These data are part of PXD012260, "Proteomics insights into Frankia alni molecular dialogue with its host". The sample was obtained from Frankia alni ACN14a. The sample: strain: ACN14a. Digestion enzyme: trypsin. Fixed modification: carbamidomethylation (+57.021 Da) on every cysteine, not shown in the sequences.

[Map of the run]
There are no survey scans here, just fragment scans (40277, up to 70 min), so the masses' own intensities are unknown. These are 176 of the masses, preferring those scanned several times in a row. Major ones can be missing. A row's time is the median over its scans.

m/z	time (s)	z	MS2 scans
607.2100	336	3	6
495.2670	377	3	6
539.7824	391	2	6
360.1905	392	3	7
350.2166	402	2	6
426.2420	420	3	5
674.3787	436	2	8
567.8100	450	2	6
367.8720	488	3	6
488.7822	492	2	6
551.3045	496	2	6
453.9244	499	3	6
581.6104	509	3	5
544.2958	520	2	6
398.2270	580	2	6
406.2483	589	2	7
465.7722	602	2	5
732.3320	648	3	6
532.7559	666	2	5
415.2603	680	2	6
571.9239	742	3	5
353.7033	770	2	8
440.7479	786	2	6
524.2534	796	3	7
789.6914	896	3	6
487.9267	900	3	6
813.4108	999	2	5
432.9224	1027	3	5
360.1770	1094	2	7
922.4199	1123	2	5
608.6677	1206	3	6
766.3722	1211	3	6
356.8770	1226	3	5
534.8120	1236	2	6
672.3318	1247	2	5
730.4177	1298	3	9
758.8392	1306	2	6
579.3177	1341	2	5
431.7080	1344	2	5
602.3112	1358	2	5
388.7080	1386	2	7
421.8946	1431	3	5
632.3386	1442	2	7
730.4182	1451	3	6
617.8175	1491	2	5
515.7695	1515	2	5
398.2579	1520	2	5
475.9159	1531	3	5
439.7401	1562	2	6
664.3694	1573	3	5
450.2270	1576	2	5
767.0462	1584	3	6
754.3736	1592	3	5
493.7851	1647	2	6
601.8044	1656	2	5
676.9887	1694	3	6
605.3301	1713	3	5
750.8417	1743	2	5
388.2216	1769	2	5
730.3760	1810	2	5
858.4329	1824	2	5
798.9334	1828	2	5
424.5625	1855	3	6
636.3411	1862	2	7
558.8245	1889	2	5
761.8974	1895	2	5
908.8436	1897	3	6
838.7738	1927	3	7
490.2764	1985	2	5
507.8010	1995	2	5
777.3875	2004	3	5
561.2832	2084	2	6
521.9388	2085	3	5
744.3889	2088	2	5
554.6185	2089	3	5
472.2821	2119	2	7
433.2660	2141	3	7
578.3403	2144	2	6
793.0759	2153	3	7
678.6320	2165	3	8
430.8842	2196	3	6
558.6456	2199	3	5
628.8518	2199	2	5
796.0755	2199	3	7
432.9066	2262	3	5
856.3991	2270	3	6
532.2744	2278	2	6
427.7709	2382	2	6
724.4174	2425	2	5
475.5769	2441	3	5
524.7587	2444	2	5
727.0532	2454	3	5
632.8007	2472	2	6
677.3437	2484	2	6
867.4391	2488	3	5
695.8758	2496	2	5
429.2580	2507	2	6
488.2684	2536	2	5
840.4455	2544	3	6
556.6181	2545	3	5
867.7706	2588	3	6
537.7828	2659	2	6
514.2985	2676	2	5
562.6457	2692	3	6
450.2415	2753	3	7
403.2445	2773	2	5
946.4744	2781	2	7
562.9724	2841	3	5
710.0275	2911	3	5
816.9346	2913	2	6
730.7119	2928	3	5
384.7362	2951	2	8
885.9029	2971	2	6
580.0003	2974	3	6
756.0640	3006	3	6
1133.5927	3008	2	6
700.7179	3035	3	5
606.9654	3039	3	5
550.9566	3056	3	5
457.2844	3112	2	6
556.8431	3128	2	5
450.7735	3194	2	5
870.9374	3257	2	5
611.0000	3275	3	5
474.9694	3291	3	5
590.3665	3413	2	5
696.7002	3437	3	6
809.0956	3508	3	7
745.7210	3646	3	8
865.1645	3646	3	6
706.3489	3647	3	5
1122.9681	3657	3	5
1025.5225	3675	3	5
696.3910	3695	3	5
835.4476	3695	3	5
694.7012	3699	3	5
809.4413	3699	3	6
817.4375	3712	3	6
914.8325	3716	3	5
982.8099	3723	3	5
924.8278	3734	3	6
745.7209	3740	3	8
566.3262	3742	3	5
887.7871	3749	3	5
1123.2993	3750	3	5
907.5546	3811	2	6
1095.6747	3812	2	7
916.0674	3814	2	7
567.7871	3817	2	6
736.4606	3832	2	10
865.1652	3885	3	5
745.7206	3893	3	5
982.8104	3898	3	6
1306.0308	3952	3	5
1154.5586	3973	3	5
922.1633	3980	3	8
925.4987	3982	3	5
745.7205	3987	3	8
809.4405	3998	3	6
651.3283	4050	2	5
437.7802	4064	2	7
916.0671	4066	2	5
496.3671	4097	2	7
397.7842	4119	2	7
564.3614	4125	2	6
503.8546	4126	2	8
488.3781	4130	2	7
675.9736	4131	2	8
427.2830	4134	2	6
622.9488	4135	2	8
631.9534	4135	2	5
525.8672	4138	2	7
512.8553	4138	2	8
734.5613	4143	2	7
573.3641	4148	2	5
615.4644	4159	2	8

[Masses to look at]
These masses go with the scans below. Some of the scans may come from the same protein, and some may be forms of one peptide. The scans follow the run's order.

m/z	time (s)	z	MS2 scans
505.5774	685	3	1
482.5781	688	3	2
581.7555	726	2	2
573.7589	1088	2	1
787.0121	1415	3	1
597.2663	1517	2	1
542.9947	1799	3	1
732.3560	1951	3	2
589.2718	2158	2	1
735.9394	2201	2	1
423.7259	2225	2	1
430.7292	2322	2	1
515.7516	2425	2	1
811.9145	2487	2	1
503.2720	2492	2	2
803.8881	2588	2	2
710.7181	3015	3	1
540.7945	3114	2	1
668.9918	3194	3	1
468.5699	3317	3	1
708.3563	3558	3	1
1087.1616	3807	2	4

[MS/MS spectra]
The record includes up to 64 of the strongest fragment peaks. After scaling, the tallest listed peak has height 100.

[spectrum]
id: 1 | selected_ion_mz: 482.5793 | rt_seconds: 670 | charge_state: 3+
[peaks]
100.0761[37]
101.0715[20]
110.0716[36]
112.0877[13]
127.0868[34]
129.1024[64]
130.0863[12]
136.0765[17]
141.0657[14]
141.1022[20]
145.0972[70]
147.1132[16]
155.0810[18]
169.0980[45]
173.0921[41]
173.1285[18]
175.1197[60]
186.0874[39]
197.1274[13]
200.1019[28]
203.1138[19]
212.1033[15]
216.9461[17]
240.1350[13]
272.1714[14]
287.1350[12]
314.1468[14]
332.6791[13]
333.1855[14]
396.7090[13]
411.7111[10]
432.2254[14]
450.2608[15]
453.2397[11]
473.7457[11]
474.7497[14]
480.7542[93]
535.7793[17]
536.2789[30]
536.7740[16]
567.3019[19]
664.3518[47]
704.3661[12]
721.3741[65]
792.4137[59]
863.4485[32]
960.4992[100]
Fragment ions: 175.1197 y1 +R, 333.1855 y3 +TG, 567.3019 y5 +PH, 664.3518 y6 +P, 332.6791 y6²⁺, 721.3741 y7 +G, 792.4137 y8 +A, 396.7090 y8²⁺, 863.4485 y9 +A, 432.2254 y9²⁺, 960.4992 y10 +P, 480.7542 y10²⁺, 173.0921 b2 +AT, 287.1350 b4 +GG, 535.7793 y11-H2O²⁺, 155.0810 b2-H2O, 212.1033 b3-H2O, 145.0972 a2, 141.1022 internal PA-CO, 169.0980 internal PA, 186.0874 internal GGA, 200.1019 internal AQ, 240.1350 internal PAA, 314.1468 internal GGAQ, 101.0715 imm. Q, 110.0716 imm. H, 112.0877 imm. R-NH3
Best candidate: ATGGAQPAAGPPHTGR
Probability: 99%
From: Integral membrane protein (FRAAL4962, Q0RFY6)

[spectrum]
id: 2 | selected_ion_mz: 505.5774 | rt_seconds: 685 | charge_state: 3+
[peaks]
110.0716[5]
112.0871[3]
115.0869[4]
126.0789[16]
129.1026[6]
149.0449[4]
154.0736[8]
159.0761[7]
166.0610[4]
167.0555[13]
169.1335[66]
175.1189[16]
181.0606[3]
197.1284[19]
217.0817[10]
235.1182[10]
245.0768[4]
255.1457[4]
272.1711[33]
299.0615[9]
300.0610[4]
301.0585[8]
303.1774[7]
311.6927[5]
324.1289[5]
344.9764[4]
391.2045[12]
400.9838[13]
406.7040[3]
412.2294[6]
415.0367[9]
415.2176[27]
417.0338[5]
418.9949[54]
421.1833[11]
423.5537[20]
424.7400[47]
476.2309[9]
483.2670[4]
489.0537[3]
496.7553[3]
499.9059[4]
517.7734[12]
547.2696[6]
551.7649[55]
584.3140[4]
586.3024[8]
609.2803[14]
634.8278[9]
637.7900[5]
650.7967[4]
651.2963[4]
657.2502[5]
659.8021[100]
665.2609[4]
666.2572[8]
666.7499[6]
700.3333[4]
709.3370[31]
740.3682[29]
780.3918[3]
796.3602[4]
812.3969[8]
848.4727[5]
Fragment ions: 175.1189 y1 +R, 311.6927 y4²⁺ +KYR, 848.4727 y6 +PE, 424.7400 y6²⁺, 517.7734 y8²⁺ +AD, 586.3024 y9²⁺ +H, 391.2045 y9³⁺, 634.8278 y10²⁺ +P, 423.5537 y10³⁺, 245.0768 b2 +DE, 303.1774 y4-NH3²⁺, 217.0817 a2, 110.0716 imm. H, 112.0871 imm. R-NH3
Best candidate: DEPHADPEKYRR isolated at M+2
Probability: 99%
From: Proteasome accessory factor PafA2 (FRAAL2870, Q0RLU0)

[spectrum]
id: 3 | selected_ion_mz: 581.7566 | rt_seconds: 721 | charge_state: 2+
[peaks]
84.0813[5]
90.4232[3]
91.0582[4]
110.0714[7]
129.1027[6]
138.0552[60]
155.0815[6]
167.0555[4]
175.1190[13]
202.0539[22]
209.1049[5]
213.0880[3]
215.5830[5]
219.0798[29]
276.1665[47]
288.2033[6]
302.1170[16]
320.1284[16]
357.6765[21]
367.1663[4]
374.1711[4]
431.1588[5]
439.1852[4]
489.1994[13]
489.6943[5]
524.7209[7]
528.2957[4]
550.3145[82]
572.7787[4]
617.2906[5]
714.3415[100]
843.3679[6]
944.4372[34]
Fragment ions: 175.1190 y1 +R, 276.1665 y2 +T, 617.2906 y5 +PED, 714.3415 y6 +P, 357.6765 y6²⁺, 944.4372 y8 +TE, 219.0798 b2 +AM(ox), 320.1284 b3 +T, 374.1711 y3-NH3, 155.0815 b2-CH4SO, 302.1170 b3-H2O, 431.1588 b4-H2O, 439.1852 internal PPED
Best candidate: AM(ox)TEPPEDTR
Probability: 99%
From: Proteasome accessory factor PafA2 (FRAAL2870, Q0RLU0)

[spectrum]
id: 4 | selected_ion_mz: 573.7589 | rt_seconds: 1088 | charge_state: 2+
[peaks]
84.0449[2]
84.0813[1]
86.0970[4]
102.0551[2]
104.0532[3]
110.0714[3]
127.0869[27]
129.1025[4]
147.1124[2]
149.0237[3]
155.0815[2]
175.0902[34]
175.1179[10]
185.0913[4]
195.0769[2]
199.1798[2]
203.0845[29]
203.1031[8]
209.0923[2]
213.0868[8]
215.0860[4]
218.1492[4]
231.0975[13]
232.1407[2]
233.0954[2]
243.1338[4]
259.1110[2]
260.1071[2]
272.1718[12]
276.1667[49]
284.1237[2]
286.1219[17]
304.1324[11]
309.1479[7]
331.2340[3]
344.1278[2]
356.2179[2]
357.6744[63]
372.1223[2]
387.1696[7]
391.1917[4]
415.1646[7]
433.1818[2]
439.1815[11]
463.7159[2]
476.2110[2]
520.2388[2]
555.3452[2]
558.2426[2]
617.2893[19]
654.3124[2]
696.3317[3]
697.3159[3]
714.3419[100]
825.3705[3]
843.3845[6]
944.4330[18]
Compared with scan 3, this peptide measures about 16.00 Da lighter. Shared peaks include scan 3's y1, y2, y5, y6, y6²⁺ and y8. Moved by the same mass: that scan's b2 to 203.0845, b3 to 304.1324.
Fragment ions: 175.1179 y1 +R, 276.1667 y2 +T, 391.1917 y3 +D, 520.2388 y4 +E, 617.2893 y5 +P, 309.1479 y5²⁺, 714.3419 y6 +P, 357.6744 y6²⁺, 843.3845 y7 +E, 944.4330 y8 +T, 203.0845 b2 +AM, 304.1324 b3 +T, 696.3317 y6-H2O, 697.3159 y6-NH3, 825.3705 y7-H2O, 463.7159 y8-H2O²⁺, 286.1219 b3-H2O, 415.1646 b4-H2O, 175.0902 a2, 203.1031 internal TE-CO, 213.0868 internal TE-H2O, 215.0860 internal MT-H2O, 231.0975 internal TE, 233.0954 internal MT, 439.1815 internal PPED, 84.0449 imm. E-H2O, 102.0551 imm. E, 104.0532 imm. M
Best candidate: AMTEPPEDTR
Probability: 99%
From: Proteasome accessory factor PafA2 (FRAAL2870, Q0RLU0)

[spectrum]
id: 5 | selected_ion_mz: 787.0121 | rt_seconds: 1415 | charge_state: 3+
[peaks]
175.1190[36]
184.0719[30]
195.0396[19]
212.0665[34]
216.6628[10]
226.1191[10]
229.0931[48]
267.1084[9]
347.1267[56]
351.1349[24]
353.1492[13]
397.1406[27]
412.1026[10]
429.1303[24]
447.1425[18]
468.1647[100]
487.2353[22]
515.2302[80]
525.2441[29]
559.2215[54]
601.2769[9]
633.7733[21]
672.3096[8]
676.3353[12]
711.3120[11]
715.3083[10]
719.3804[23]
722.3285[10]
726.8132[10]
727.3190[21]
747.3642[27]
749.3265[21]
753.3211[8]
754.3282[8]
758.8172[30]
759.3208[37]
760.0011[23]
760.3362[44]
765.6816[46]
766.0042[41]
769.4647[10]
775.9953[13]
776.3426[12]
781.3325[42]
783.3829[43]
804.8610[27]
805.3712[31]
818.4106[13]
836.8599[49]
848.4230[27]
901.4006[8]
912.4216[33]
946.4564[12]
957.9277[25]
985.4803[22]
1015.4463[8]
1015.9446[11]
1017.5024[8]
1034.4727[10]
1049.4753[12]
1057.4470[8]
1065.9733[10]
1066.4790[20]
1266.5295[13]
Fragment ions: 175.1190 y1 +R, 783.3829 y6, 912.4216 y7 +E, 1049.4753 y8 +H, 525.2441 y8²⁺, 1266.5295 y10 +GC, 633.7733 y10²⁺, 715.3083 y11²⁺ +Y, 758.8172 y12²⁺ +S, 836.8599 y14²⁺ +GV, 957.9277 y16²⁺ +NK, 1015.4463 y17²⁺ +D, 1065.9733 y18²⁺ +T, 229.0931 b2 +NN, 559.2215 b5 +TDN, 1057.4470 b18²⁺, 719.3804 y6-CH4SO, 848.4230 y7-CH4SO, 985.4803 y8-CH4SO, 804.8610 y14-CH4SO²⁺, 212.0665 b2-NH3, 765.6816 precursor-CH4SO³⁺, 781.3325 precursor-NH3³⁺, 759.3208 y12²⁺ isotope, 1015.9446 y17²⁺ isotope, 1066.4790 y18²⁺ isotope
Best candidate: NNTDNKGVSYGCHENYLM(ox)AR
Probability: 99%
From: Proteasome accessory factor PafA2 (FRAAL2870, Q0RLU0)

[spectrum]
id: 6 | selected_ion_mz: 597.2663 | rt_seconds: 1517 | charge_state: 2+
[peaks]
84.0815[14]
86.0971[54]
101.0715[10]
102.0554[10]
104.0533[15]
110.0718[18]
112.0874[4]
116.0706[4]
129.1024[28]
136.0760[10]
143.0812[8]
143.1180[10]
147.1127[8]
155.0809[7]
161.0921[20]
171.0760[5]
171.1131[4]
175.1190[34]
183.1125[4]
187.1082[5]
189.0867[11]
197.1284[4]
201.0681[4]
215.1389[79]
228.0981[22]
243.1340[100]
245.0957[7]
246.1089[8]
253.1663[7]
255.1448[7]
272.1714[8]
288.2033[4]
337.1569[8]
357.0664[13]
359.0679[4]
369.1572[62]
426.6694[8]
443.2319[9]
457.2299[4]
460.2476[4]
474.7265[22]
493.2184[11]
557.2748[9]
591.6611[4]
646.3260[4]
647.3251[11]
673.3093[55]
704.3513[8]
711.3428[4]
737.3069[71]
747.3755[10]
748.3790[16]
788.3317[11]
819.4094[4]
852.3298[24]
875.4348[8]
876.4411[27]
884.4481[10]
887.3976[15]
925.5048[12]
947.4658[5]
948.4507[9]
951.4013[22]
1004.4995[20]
Fragment ions: 175.1190 y1 +R, 493.2184 y4 +SCA, 737.3069 y6 +PM(ox), 369.1572 y6²⁺, 852.3298 y7 +D, 426.6694 y7²⁺, 951.4013 y8 +V, 243.1340 b2 +LE, 457.2299 b4 +VD, 673.3093 y6-CH4SO, 337.1569 y6-CH4SO²⁺, 788.3317 y7-CH4SO, 215.1389 a2, 245.0957 internal PM(ox), 86.0971 imm. L/I, 102.0554 imm. E, 104.0533 imm. M, 112.0874 imm. R-NH3
Best candidate: LEVDPM(ox)SCAR
Probability: 99%
From: Proteasome accessory factor PafA2 (FRAAL2870, Q0RLU0)
Likely co-fragmented peptide: TSGAGATWSTPR, 2+, precursor 596.29. Ions: 189.0867 b2, 246.1089 b3, 272.1714 y2, 646.3260 y5, 747.3755 y6, 875.4348 y8

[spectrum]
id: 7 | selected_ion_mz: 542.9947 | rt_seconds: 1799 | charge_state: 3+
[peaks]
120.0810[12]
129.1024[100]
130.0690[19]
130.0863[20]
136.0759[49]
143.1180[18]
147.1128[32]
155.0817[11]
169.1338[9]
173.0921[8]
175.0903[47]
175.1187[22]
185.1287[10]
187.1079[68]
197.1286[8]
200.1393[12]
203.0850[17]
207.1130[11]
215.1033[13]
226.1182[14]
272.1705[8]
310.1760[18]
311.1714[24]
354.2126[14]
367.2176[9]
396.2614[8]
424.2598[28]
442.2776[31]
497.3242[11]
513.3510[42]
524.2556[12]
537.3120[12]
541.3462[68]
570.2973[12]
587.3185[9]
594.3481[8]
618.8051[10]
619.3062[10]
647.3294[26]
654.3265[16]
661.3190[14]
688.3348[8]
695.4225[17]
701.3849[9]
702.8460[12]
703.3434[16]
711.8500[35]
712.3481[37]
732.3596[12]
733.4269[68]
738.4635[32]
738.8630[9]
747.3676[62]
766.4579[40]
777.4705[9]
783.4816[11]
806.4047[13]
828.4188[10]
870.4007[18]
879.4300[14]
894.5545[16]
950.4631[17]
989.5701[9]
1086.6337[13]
Fragment ions: 147.1128 y1 +K, 310.1760 y2 +Y, 733.4269 y6, 367.2176 y6²⁺, 989.5701 y9 +GAK, 1086.6337 y10 +P, 442.2776 b4, 541.3462 b5 +V, 695.4225 b7 +PG, 766.4579 b8 +A, 894.5545 b9 +K, 129.1024 y1-H2O, 130.0863 y1-NH3, 594.3481 b12-NH3²⁺, 513.3510 a5, 738.4635 a8, 226.1182 internal PGA, 311.1714 internal PVN, 354.2126 internal PGAK, 396.2614 internal AKPV, 424.2598 internal PVNL, 587.3185 internal PVNLY, 136.0759 imm. Y
Best candidate: RALTVPGAKPVNLYK
Probability: 99%
From: Proteasome accessory factor PafA2 (FRAAL2870, Q0RLU0)

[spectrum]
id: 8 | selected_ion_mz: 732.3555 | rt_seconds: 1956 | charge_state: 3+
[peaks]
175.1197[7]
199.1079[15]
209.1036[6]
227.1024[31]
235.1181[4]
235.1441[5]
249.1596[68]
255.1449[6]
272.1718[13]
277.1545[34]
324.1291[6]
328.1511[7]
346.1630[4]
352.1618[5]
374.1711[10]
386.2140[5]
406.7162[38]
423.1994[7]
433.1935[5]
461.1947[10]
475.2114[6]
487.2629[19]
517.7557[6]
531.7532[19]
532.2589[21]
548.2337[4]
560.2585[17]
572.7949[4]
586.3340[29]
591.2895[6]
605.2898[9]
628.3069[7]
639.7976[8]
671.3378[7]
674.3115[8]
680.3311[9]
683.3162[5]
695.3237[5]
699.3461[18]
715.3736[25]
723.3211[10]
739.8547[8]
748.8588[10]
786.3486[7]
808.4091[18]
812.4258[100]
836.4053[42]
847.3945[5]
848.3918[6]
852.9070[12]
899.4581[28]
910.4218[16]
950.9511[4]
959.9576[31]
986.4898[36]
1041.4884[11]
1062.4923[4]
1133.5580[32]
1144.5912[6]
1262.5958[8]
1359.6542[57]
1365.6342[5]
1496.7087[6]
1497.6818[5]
Fragment ions: 175.1197 y1 +R, 272.1718 y2 +P, 386.2140 y3 +N, 487.2629 y4 +T, 586.3340 y5 +V, 715.3736 y6 +E, 812.4258 y7 +P, 406.7162 y7²⁺, 899.4581 y8 +S, 986.4898 y9 +S, 1133.5580 y10 +F, 1262.5958 y11 +E, 1359.6542 y12 +P, 680.3311 y12²⁺, 1496.7087 y13 +H, 748.8588 y13²⁺, 852.9070 y15²⁺ +HA, 910.4218 y16²⁺ +D, 959.9576 y17²⁺ +V, 1041.4884 y18²⁺ +Y, 277.1545 b2 +LY, 628.3069 b5 +VDH, 699.3461 b6 +A, 836.4053 b7 +H, 1062.4923 b9 +PE, 531.7532 b9²⁺, 605.2898 b10²⁺ +F, 255.1449 y2-NH3, 739.8547 y13-H2O²⁺, 950.9511 y17-H2O²⁺, 639.7976 b11-H2O²⁺, 1365.6342 b12-H2O, 683.3162 b12-H2O²⁺, 249.1596 a2, 808.4091 a7, 199.1079 internal PE-CO, 209.1036 internal HA, 227.1024 internal PE, 235.1181 internal HP, 324.1291 internal DHA, 346.1630 internal HAH, 352.1618 internal VDH, 374.1711 internal PEF, 423.1994 internal VDHA, 548.2337 internal PEFSS, 532.2589 b9²⁺ isotope
Best candidate: LYVDHAHPEFSSPEVTNPR
Probability: 99%
From: Proteasome accessory factor PafA2 (FRAAL2870, Q0RLU0)

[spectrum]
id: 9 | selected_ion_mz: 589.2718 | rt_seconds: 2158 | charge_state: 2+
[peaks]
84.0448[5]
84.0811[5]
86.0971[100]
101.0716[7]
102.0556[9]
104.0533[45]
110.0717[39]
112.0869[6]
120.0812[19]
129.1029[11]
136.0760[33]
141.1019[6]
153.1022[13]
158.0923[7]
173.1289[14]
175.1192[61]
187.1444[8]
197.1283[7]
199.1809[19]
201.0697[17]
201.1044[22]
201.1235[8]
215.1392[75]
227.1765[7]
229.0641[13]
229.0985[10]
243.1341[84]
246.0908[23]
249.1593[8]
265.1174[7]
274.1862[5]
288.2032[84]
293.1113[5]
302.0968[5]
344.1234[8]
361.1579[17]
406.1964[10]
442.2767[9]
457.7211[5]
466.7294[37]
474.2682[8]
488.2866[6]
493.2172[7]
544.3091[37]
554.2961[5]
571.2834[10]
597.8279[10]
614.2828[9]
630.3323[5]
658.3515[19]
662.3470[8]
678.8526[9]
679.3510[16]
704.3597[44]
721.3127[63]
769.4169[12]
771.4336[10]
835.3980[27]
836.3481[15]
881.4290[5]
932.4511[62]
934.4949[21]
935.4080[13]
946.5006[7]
Compared with scan 6, this peptide measures about 15.99 Da lighter. Recurring here: scan 6's b2, y1 and y4. Moved by the same mass, divided by the ion's charge: scan 6's y6 to 721.3127, y6²⁺ to 361.1579, y8 to 935.4080.
Fragment ions: 175.1192 y1 +R, 493.2172 y4 +SCA, 721.3127 y6 +PM, 361.1579 y6²⁺, 935.4080 y8 +VD, 243.1341 b2 +LE, 158.0923 y1-NH3, 215.1392 a2, 84.0448 imm. E-H2O, 86.0971 imm. L/I, 102.0556 imm. E, 104.0533 imm. M, 112.0869 imm. R-NH3
Best candidate: LEVDPMSCAR
Probability: 99%
From: Proteasome accessory factor PafA2 (FRAAL2870, Q0RLU0)

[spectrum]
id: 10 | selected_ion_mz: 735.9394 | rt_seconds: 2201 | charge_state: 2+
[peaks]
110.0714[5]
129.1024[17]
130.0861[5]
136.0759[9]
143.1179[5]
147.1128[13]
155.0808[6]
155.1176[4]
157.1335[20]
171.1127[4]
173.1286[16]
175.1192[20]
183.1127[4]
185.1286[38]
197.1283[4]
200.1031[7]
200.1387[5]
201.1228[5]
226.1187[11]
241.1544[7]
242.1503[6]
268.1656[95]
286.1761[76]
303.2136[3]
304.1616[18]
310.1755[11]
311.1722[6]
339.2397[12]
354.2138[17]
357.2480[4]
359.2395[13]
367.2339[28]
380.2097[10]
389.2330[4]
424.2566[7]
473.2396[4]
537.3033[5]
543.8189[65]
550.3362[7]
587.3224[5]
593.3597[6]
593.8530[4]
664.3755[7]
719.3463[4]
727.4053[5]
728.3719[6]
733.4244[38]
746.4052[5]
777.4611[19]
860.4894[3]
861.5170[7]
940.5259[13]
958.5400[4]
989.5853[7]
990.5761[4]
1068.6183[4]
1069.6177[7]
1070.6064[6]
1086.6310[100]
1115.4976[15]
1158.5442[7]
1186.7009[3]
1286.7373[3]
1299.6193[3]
Against scan 7, the neutral mass is about 156.10 Da lighter. Shared peaks include that scan's y1, y2, y6, y9 and y10. Moved by the same mass: scan 7's b4 to 286.1761 (b3 here).
Fragment ions: 147.1128 y1 +K, 310.1755 y2 +Y, 537.3033 y4 +NL, 733.4244 y6 +PV, 861.5170 y7 +K, 989.5853 y9 +GA, 1086.6310 y10 +P, 543.8189 y10²⁺, 1286.7373 y12 +TV, 185.1286 b2 +AL, 286.1761 b3 +T, 129.1024 y1-H2O, 130.0861 y1-NH3, 268.1656 b3-H2O, 367.2339 b4-H2O, 157.1335 a2, 155.0808 internal PG, 173.1286 internal TV-CO, 183.1127 internal TV-H2O, 197.1283 internal VP, 200.1387 internal AK, 201.1228 internal TV, 226.1187 internal PGA, 311.1722 internal PVN, 354.2138 internal PGAK, 424.2566 internal PVNL, 550.3362 internal PGAKPV, 587.3224 internal PVNLY, 136.0759 imm. Y
Best candidate: ALTVPGAKPVNLYK
Probability: 99%
From: Proteasome accessory factor PafA2 (FRAAL2870, Q0RLU0)

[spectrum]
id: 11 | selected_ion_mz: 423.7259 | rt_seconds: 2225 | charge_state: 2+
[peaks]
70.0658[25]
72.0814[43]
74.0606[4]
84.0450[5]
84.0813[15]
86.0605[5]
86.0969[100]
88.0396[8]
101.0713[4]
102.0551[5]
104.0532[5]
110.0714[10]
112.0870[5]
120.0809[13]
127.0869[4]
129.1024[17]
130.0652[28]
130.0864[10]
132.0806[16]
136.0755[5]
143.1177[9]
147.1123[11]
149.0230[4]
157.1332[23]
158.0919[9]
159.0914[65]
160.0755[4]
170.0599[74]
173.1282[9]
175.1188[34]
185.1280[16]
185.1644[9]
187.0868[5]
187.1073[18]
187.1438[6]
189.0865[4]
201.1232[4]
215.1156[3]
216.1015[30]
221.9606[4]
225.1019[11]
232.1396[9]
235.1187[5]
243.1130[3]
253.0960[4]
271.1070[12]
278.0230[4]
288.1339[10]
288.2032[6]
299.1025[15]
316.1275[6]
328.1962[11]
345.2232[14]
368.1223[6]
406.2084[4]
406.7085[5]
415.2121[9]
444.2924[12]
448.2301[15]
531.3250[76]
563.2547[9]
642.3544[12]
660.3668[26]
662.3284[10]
Fragment ions: 175.1188 y1 +R, 232.1396 y2 +G, 345.2232 y3 +L, 444.2924 y4 +V, 531.3250 y5 +S, 660.3668 y6 +E, 316.1275 b2 +WE, 158.0919 y1-NH3, 215.1156 y2-NH3, 328.1962 y3-NH3, 642.3544 y6-H2O, 288.1339 a2, 415.2121 precursor-NH3²⁺, 187.1073 internal SV, 72.0814 imm. V, 84.0450 imm. E-H2O, 86.0969 imm. L/I, 102.0551 imm. E, 112.0870 imm. R-NH3, 159.0914 imm. W
Best candidate: WESVLGR
Probability: 99%
From: Proteasome accessory factor PafA2 (FRAAL2870, Q0RLU0)

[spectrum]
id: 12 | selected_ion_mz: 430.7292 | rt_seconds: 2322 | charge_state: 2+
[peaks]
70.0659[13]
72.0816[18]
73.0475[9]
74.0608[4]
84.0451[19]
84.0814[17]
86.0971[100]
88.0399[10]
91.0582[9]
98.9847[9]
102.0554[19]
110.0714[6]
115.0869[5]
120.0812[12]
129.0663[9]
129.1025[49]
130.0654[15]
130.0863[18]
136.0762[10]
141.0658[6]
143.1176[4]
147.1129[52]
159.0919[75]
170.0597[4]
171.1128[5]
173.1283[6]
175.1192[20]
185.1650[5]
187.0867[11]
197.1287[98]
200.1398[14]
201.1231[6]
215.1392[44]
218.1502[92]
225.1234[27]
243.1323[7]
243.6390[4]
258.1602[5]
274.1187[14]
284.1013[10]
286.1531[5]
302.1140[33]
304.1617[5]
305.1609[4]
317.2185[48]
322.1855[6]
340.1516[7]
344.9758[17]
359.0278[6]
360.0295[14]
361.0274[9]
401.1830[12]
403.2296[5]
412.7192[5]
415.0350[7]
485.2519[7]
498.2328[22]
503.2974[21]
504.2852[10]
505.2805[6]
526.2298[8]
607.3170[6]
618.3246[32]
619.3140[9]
Fragment ions: 147.1129 y1 +K, 218.1502 y2 +A, 317.2185 y3 +V, 503.2974 y4 +W, 618.3246 y5 +D, 243.1323 b2 +EL, 129.1025 y1-H2O, 130.0863 y1-NH3, 200.1398 y2-H2O, 201.1231 y2-NH3, 243.6390 y4-NH3²⁺, 225.1234 b2-H2O, 340.1516 b3-H2O, 526.2298 b4-H2O, 102.0554 a1, 215.1392 a2, 143.1176 internal VA-CO, 171.1128 internal VA, 258.1602 internal WV-CO, 274.1187 internal DW-CO, 286.1531 internal WV, 302.1140 internal DW, 401.1830 internal DWV, 72.0816 imm. V, 84.0451 imm. E-H2O, 84.0814 imm. K-NH3, 86.0971 imm. L/I, 88.0399 imm. D, 159.0919 imm. W
Best candidate: ELDWVAK
Probability: 99%
From: Proteasome accessory factor PafA2 (FRAAL2870, Q0RLU0)

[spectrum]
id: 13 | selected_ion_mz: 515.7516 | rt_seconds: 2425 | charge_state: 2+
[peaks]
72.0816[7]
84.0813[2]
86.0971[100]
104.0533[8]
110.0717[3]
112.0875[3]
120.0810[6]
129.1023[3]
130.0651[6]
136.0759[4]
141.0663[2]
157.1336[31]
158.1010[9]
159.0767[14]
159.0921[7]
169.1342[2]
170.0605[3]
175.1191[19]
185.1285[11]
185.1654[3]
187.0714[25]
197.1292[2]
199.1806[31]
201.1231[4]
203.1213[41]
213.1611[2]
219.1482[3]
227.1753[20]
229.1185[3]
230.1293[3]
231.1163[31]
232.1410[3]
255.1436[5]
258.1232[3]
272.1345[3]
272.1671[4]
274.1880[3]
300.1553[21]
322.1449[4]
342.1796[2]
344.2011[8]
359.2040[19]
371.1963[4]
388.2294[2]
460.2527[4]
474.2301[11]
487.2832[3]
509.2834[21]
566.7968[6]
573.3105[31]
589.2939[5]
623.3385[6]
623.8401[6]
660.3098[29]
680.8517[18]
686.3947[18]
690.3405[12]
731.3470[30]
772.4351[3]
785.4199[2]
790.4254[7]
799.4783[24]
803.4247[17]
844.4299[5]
Fragment ions: 175.1191 y1 +R, 359.2040 y3 +SP, 474.2301 y4 +D, 660.3098 y5 +W, 731.3470 y6 +A, 844.4299 y7 +L, 187.0714 b2 +DA, 300.1553 b3 +L, 371.1963 b4 +A, 255.1436 y2-NH3, 342.1796 y3-NH3, 322.1449 y5-NH3²⁺, 159.0767 a2, 157.1336 internal AL-CO, 185.1285 internal AL, 230.1293 internal AW-CO, 258.1232 internal AW, 86.0971 imm. L/I, 112.0875 imm. R-NH3, 159.0921 imm. W
Best candidate: DALAWDSPR
Probability: 99%
From: Proteasome accessory factor PafA2 (FRAAL2870, Q0RLU0)
Likely co-fragmented peptide: MVLLGQVNR, 2+, precursor 515.30. Ions: 231.1163 b2, 344.2011 b3, 388.2294 y3, 573.3105 y5, 686.3947 y6, 799.4783 y7

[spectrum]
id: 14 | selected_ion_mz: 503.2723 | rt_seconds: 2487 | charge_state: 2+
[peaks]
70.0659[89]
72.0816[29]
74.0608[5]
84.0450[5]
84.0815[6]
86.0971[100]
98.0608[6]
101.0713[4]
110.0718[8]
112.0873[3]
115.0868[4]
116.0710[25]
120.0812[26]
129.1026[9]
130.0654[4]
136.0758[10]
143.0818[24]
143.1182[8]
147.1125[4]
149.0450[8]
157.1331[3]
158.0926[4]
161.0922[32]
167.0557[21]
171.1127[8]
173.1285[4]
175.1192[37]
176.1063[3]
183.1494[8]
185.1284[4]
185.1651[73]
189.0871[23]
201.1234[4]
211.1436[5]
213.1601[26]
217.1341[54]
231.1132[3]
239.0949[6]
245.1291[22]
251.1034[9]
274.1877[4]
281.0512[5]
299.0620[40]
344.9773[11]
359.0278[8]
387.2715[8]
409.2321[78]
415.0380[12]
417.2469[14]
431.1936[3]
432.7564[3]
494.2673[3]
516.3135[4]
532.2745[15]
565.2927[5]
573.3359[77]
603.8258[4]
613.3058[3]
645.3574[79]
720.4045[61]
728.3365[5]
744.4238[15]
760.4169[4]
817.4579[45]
Fragment ions: 175.1192 y1 +R, 274.1877 y2 +V, 387.2715 y3 +I, 516.3135 y4 +E, 573.3359 y5 +G, 720.4045 y6 +F, 817.4579 y7 +P, 409.2321 y7²⁺, 189.0871 b2 +ST, 158.0926 y1-NH3, 161.0922 a2, 494.2673 precursor-H2O²⁺, 185.1651 internal IV-CO, 213.1601 internal IV, 217.1341 internal PF-CO, 245.1291 internal PF, 431.1936 internal PFGE, 70.0659 imm. P, 72.0816 imm. V, 74.0608 imm. T, 84.0450 imm. E-H2O, 86.0971 imm. L/I, 112.0873 imm. R-NH3, 120.0812 imm. F
Best candidate: STPFGEIVR
Probability: 99%
From: Proteasome accessory factor PafA2 (FRAAL2870, Q0RLU0)

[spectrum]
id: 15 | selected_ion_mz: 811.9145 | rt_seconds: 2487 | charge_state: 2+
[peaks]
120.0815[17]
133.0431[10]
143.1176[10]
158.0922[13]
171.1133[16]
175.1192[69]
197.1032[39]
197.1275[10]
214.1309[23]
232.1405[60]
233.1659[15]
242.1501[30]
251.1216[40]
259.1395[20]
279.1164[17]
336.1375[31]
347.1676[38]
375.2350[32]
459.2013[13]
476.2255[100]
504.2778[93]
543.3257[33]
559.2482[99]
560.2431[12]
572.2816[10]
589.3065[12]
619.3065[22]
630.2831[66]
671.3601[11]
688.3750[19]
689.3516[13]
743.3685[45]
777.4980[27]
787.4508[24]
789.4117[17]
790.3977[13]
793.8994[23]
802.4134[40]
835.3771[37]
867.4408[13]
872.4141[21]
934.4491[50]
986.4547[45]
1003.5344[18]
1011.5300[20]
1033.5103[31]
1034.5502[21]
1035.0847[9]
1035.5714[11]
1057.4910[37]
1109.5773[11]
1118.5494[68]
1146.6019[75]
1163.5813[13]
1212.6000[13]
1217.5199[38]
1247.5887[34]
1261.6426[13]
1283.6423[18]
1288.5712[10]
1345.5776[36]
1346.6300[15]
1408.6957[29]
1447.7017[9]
Fragment ions: 175.1192 y1 +R, 375.2350 y3 +VT, 504.2778 y4 +E, 619.3065 y5 +D, 835.3771 y7 +SE, 934.4491 y8 +V, 1033.5103 y9 +V, 1146.6019 y10 +L, 1261.6426 y11 +D, 1408.6957 y12 +F, 214.1309 b2 +GR, 476.2255 b4 +FD, 589.3065 b5 +L, 688.3750 b6 +V, 787.4508 b7 +V, 1003.5344 b9 +SE, 1118.5494 b10 +D, 1247.5887 b11 +E, 1447.7017 b13 +VT, 158.0922 y1-NH3, 259.1395 y2-NH3, 197.1032 b2-NH3, 459.2013 b4-NH3, 572.2816 b5-NH3, 671.3601 b6-NH3, 802.4134 precursor-H2O²⁺, 120.0815 imm. F
Best candidate: GRFDLVVSEDEVTR isolated at M+1
Probability: 99%
From: Proteasome accessory factor PafA2 (FRAAL2870, Q0RLU0)

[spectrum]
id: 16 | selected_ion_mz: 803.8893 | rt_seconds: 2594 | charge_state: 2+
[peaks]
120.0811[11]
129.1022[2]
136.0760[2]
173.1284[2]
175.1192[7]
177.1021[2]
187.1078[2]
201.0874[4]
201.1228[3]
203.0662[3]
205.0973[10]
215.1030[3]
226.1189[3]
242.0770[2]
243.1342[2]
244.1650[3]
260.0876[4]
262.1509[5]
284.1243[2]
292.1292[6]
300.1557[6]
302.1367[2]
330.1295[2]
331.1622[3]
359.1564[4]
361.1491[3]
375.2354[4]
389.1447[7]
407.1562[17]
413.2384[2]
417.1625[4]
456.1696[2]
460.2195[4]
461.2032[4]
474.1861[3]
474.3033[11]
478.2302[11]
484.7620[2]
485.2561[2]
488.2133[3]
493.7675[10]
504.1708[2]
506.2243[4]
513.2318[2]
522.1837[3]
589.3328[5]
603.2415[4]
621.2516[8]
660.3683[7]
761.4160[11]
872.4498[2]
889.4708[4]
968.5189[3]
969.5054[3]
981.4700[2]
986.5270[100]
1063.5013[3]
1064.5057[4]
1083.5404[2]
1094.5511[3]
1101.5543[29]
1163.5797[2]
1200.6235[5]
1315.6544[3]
Fragment ions: 175.1192 y1 +R, 262.1509 y2 +S, 375.2354 y3 +L, 474.3033 y4 +V, 589.3328 y5 +D, 660.3683 y6 +A, 761.4160 y7 +T, 889.4708 y8 +Q, 986.5270 y9 +P, 493.7675 y9²⁺, 1101.5543 y10 +D, 1200.6235 y11 +V, 1315.6544 y12 +D, 205.0973 b2 +FG, 292.1292 b3 +S, 407.1562 b4 +D, 506.2243 b5 +V, 621.2516 b6 +D, 872.4498 y8-NH3, 968.5189 y9-H2O, 969.5054 y9-NH3, 484.7620 y9-H2O²⁺, 485.2561 y9-NH3²⁺, 1083.5404 y10-H2O, 389.1447 b4-H2O, 488.2133 b5-H2O, 603.2415 b6-H2O, 177.1021 a2, 478.2302 a5, 173.1284 internal LS-CO, 187.1078 internal DV-CO, 201.1228 internal LS, 203.0662 internal SD, 215.1030 internal DV, 226.1189 internal PQ, 242.0770 internal GSD-H2O, 260.0876 internal GSD, 284.1243 internal SDV-H2O, 302.1367 internal SDV, 330.1295 internal DVD, 359.1564 internal GSDV, 417.1625 internal SDVD, 513.2318 internal PQTAD, 120.0811 imm. F
Best candidate: FGSDVDPQTADVLSR
Probability: 99%
From: Proteasome accessory factor PafA2 (FRAAL2870, Q0RLU0)

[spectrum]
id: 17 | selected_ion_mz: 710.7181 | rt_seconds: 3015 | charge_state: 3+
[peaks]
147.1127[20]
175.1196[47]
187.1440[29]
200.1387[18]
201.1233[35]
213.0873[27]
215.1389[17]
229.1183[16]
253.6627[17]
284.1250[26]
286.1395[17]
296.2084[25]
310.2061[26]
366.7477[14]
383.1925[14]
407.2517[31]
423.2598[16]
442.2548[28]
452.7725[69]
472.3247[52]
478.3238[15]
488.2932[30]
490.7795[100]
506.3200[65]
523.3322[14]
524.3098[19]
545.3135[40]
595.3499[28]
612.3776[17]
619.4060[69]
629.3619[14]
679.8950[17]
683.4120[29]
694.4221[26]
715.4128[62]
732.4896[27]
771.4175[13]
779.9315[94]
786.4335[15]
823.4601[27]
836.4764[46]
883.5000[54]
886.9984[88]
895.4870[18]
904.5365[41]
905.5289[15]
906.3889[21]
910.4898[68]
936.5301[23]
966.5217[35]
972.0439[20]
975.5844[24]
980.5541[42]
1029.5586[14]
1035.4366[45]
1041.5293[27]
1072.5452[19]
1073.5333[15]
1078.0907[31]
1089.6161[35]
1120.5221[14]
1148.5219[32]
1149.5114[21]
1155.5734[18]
Fragment ions: 147.1127 y1 +K, 423.2598 y3 +YL, 524.3098 y4 +T, 595.3499 y5 +A, 694.4221 y6 +V, 823.4601 y7 +E, 910.4898 y8 +S, 1041.5293 y9 +M, 1155.5734 y10 +N, 407.2517 b3 +RLH, 506.3200 b4 +V, 253.6627 b4²⁺, 619.4060 b5 +I, 310.2061 b5²⁺, 732.4896 b6 +I, 366.7477 b6²⁺, 904.5365 b8 +GD, 452.7725 b8²⁺, 975.5844 b9 +A, 488.2932 b9²⁺, 1089.6161 b10 +N, 545.3135 b10²⁺, 478.3238 a4, 286.1395 internal IGD
Best candidate: RLHVIIGDANMSEVATYLK
Probability: 99%
From: Proteasome accessory factor PafA2 (FRAAL2870, Q0RLU0)

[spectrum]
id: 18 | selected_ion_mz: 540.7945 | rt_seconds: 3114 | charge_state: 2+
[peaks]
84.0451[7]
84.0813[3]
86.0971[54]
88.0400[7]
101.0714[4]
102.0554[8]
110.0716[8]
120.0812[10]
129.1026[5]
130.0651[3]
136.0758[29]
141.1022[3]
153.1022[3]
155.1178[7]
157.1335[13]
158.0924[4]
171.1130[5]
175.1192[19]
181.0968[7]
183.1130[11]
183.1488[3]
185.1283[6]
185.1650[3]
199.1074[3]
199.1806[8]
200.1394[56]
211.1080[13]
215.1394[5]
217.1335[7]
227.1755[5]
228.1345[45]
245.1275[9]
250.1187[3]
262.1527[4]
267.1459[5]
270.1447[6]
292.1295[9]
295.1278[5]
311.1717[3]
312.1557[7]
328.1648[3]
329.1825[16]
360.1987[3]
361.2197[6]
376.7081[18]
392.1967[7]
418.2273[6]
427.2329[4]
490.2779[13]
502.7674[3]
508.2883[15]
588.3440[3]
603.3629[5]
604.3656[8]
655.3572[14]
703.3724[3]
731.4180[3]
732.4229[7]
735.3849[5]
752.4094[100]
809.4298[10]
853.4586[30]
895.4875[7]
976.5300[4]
Fragment ions: 175.1192 y1 +R, 262.1527 y2 +S, 361.2197 y3 +V, 508.2883 y4 +F, 655.3572 y5 +F, 752.4094 y6 +P, 376.7081 y6²⁺, 853.4586 y7 +T, 427.2329 y7²⁺, 228.1345 b2 +NL, 329.1825 b3 +T, 158.0924 y1-NH3, 245.1275 y2-NH3, 490.2779 y4-H2O, 735.3849 y6-NH3, 418.2273 y7-H2O²⁺, 211.1080 b2-NH3, 311.1717 b3-H2O, 312.1557 b3-NH3, 200.1394 a2, 171.1130 internal TP-CO, 181.0968 internal TP-H2O, 199.1074 internal TP, 215.1394 internal LT, 392.1967 internal PFF, 86.0971 imm. L/I, 120.0812 imm. F
Best candidate: NLTPFFVSR
Probability: 99%
From: Proteasome accessory factor PafA2 (FRAAL2870, Q0RLU0)

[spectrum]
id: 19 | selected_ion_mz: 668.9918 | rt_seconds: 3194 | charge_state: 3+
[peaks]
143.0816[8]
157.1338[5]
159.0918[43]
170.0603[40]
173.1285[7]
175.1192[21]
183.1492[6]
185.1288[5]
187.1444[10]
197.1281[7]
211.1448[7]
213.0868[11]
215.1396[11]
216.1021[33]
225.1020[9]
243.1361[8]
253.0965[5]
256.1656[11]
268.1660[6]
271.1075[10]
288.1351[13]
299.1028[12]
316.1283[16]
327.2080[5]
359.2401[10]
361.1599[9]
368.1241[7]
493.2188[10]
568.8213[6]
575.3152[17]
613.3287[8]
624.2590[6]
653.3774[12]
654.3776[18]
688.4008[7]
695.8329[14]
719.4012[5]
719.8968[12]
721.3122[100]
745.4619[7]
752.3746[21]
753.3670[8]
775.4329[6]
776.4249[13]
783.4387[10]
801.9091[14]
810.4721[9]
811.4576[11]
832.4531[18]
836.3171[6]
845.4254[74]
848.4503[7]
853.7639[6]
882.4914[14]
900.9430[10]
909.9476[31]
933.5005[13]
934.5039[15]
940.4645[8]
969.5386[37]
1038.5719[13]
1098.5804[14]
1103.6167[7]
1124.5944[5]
Against scan 9, this peptide measures about 827.42 Da heavier. Shared peaks include that scan's y1, y4, y6 and y6²⁺.
Fragment ions: 175.1192 y1 +R, 493.2188 y4 +SCA, 624.2590 y5 +M, 721.3122 y6 +P, 361.1599 y6²⁺, 695.8329 y12²⁺, 752.3746 y13²⁺ +L, 801.9091 y14²⁺ +V, 845.4254 y15²⁺ +S, 909.9476 y16²⁺ +E, 316.1283 b2 +WE, 900.9430 y16-H2O²⁺, 288.1351 a2, 213.0868 internal DP, 215.1396 internal LE-CO, 243.1361 internal LE, 159.0918 imm. W
Best candidate: WESVLGRLEVDPMSCAR
Probability: 99%
From: Proteasome accessory factor PafA2 (FRAAL2870, Q0RLU0)
Likely co-fragmented peptide: AALAAETNSAGLTGSITDALR, 3+, precursor 668.35. Ions: 143.0816 b2, 256.1656 b3, 359.2401 y3, 575.3152 y5, 688.4008 y6, 775.4329 y7, 832.4531 y8, 933.5005 y9

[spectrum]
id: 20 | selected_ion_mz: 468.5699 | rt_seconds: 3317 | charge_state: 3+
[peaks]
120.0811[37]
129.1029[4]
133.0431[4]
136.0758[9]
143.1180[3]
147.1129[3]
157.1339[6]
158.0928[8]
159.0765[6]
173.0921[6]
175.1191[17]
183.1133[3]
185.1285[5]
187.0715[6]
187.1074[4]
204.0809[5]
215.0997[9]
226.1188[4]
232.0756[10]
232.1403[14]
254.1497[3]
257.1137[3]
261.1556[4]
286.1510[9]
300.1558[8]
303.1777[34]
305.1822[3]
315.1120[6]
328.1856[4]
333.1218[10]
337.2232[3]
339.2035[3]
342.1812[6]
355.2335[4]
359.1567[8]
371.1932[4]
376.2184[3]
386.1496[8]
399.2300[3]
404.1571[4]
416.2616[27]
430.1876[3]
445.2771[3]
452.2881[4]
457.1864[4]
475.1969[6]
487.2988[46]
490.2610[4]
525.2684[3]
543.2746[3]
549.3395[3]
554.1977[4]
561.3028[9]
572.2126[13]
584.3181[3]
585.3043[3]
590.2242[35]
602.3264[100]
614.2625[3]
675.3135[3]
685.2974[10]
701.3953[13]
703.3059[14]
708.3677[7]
Fragment ions: 175.1191 y1 +R, 232.1403 y2 +G, 303.1777 y3 +A, 416.2616 y4 +L, 487.2988 y5 +A, 602.3264 y6 +D, 701.3953 y7 +V, 232.0756 b2 +CA, 333.1218 b3 +T, 404.1571 b4 +A, 475.1969 b5 +A, 590.2242 b6 +D, 703.3059 b7 +L, 158.0928 y1-NH3, 286.1510 y3-NH3, 584.3181 y6-H2O, 585.3043 y6-NH3, 315.1120 b3-H2O, 386.1496 b4-H2O, 457.1864 b5-H2O, 572.2126 b6-H2O, 685.2974 b7-H2O, 133.0431 a1, 204.0809 a2, 675.3135 a7, 157.1339 internal AL-CO, 159.0765 internal AD-CO, 173.0921 internal AT, 185.1285 internal AL, 187.0715 internal AD, 300.1558 internal ADL, 328.1856 internal DLV, 359.1567 internal TAAD, 371.1932 internal AADL
Best candidate: CATAADLVDALAGR
Probability: 99%
From: Proteasome accessory factor PafA2 (FRAAL2870, Q0RLU0)

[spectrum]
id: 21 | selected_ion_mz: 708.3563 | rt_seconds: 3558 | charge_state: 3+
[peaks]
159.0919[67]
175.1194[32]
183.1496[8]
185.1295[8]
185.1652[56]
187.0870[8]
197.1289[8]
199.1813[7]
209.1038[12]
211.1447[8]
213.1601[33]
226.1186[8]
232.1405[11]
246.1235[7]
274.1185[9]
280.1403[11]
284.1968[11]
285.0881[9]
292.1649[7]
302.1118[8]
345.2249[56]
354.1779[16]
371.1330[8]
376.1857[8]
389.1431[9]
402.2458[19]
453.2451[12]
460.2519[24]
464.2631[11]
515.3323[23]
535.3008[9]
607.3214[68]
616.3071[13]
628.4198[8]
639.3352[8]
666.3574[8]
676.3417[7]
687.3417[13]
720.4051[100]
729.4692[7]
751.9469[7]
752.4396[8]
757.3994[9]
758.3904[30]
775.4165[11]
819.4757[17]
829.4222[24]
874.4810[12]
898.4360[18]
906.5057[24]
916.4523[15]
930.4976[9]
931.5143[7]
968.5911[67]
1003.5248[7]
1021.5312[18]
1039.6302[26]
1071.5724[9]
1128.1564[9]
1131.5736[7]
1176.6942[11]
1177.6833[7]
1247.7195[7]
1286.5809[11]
Fragment ions: 175.1194 y1 +R, 232.1405 y2 +G, 345.2249 y3 +I, 460.2519 y4 +D, 607.3214 y5 +F, 720.4051 y6 +I, 819.4757 y7 +V, 906.5057 y8 +S, 1021.5312 y9 +D, 616.3071 b5, 687.3417 b6 +A, 758.3904 b7 +A, 829.4222 b8 +A, 916.4523 b9 +S, 1003.5248 y9-H2O, 898.4360 b9-H2O, 1286.5809 b12-H2O, 226.1186 internal PQ, 246.1235 internal SW-CO, 274.1185 internal SW, 302.1118 internal WD, 354.1779 internal PQQ, 371.1330 internal SWD-H2O, 376.1857 internal IFD, 389.1431 internal SWD, 453.2451 internal PQQV, 159.0919 imm. W
Best candidate: YPQQVAAASWDSVIFDIGR
Probability: 99%
From: Proteasome accessory factor PafA2 (FRAAL2870, Q0RLU0)
Likely co-fragmented peptide: VIMQDFTGVPCVVDLAAMR, 3+, precursor 708.02. Ions: 213.1601 b2, 676.3417 y6, 775.4165 y7, 874.4810 y8, 1131.5736 y10

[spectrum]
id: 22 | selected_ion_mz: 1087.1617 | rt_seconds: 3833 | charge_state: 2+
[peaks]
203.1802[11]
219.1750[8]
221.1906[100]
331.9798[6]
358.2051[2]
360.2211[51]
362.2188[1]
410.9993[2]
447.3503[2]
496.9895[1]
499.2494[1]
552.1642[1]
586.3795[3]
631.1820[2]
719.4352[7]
Fragment ions: none made
Best candidate: none found

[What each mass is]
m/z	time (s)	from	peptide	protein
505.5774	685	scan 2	DEPHADPEKYRR isolated at M+2	Proteasome accessory factor PafA2 (Q0RLU0)
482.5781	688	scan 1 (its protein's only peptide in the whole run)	ATGGAQPAAGPPHTGR	Integral membrane protein (Q0RFY6) (rests on one peptide)
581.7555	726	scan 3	AM(ox)TEPPEDTR	Proteasome accessory factor PafA2 (Q0RLU0)
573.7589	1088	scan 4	AMTEPPEDTR	Proteasome accessory factor PafA2 (Q0RLU0)
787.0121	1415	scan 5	NNTDNKGVSYGCHENYLM(ox)AR	Proteasome accessory factor PafA2 (Q0RLU0)
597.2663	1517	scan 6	LEVDPM(ox)SCAR	Proteasome accessory factor PafA2 (Q0RLU0)
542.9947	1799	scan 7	RALTVPGAKPVNLYK	Proteasome accessory factor PafA2 (Q0RLU0)
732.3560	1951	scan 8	LYVDHAHPEFSSPEVTNPR	Proteasome accessory factor PafA2 (Q0RLU0)
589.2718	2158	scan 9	LEVDPMSCAR	Proteasome accessory factor PafA2 (Q0RLU0)
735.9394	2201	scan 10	ALTVPGAKPVNLYK	Proteasome accessory factor PafA2 (Q0RLU0)
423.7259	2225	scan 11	WESVLGR	Proteasome accessory factor PafA2 (Q0RLU0)
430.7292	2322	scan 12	ELDWVAK	Proteasome accessory factor PafA2 (Q0RLU0)
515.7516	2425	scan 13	DALAWDSPR	Proteasome accessory factor PafA2 (Q0RLU0)
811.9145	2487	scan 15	GRFDLVVSEDEVTR isolated at M+1	Proteasome accessory factor PafA2 (Q0RLU0)
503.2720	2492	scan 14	STPFGEIVR	Proteasome accessory factor PafA2 (Q0RLU0)
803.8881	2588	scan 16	FGSDVDPQTADVLSR	Proteasome accessory factor PafA2 (Q0RLU0)
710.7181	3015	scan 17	RLHVIIGDANMSEVATYLK	Proteasome accessory factor PafA2 (Q0RLU0)
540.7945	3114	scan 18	NLTPFFVSR	Proteasome accessory factor PafA2 (Q0RLU0)
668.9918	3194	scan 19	WESVLGRLEVDPMSCAR	Proteasome accessory factor PafA2 (Q0RLU0)
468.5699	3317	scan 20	CATAADLVDALAGR	Proteasome accessory factor PafA2 (Q0RLU0)
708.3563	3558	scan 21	YPQQVAAASWDSVIFDIGR	Proteasome accessory factor PafA2 (Q0RLU0)
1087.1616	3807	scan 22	unlabelled	-

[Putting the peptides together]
- Scans 2, 3, 4, 5, 6, 7, 8, 9, 10, 11, 12, 13, 14, 15, 16, 17, 18, 19, 20 and 21: 18 peptides of Proteasome accessory factor PafA2 (FRAAL2870, Q0RLU0). These scans cover residues 81-99, 118-170, 218-247, 318-356, 367-375, 400-423, 434-452 and 478-491 of its 491 residues.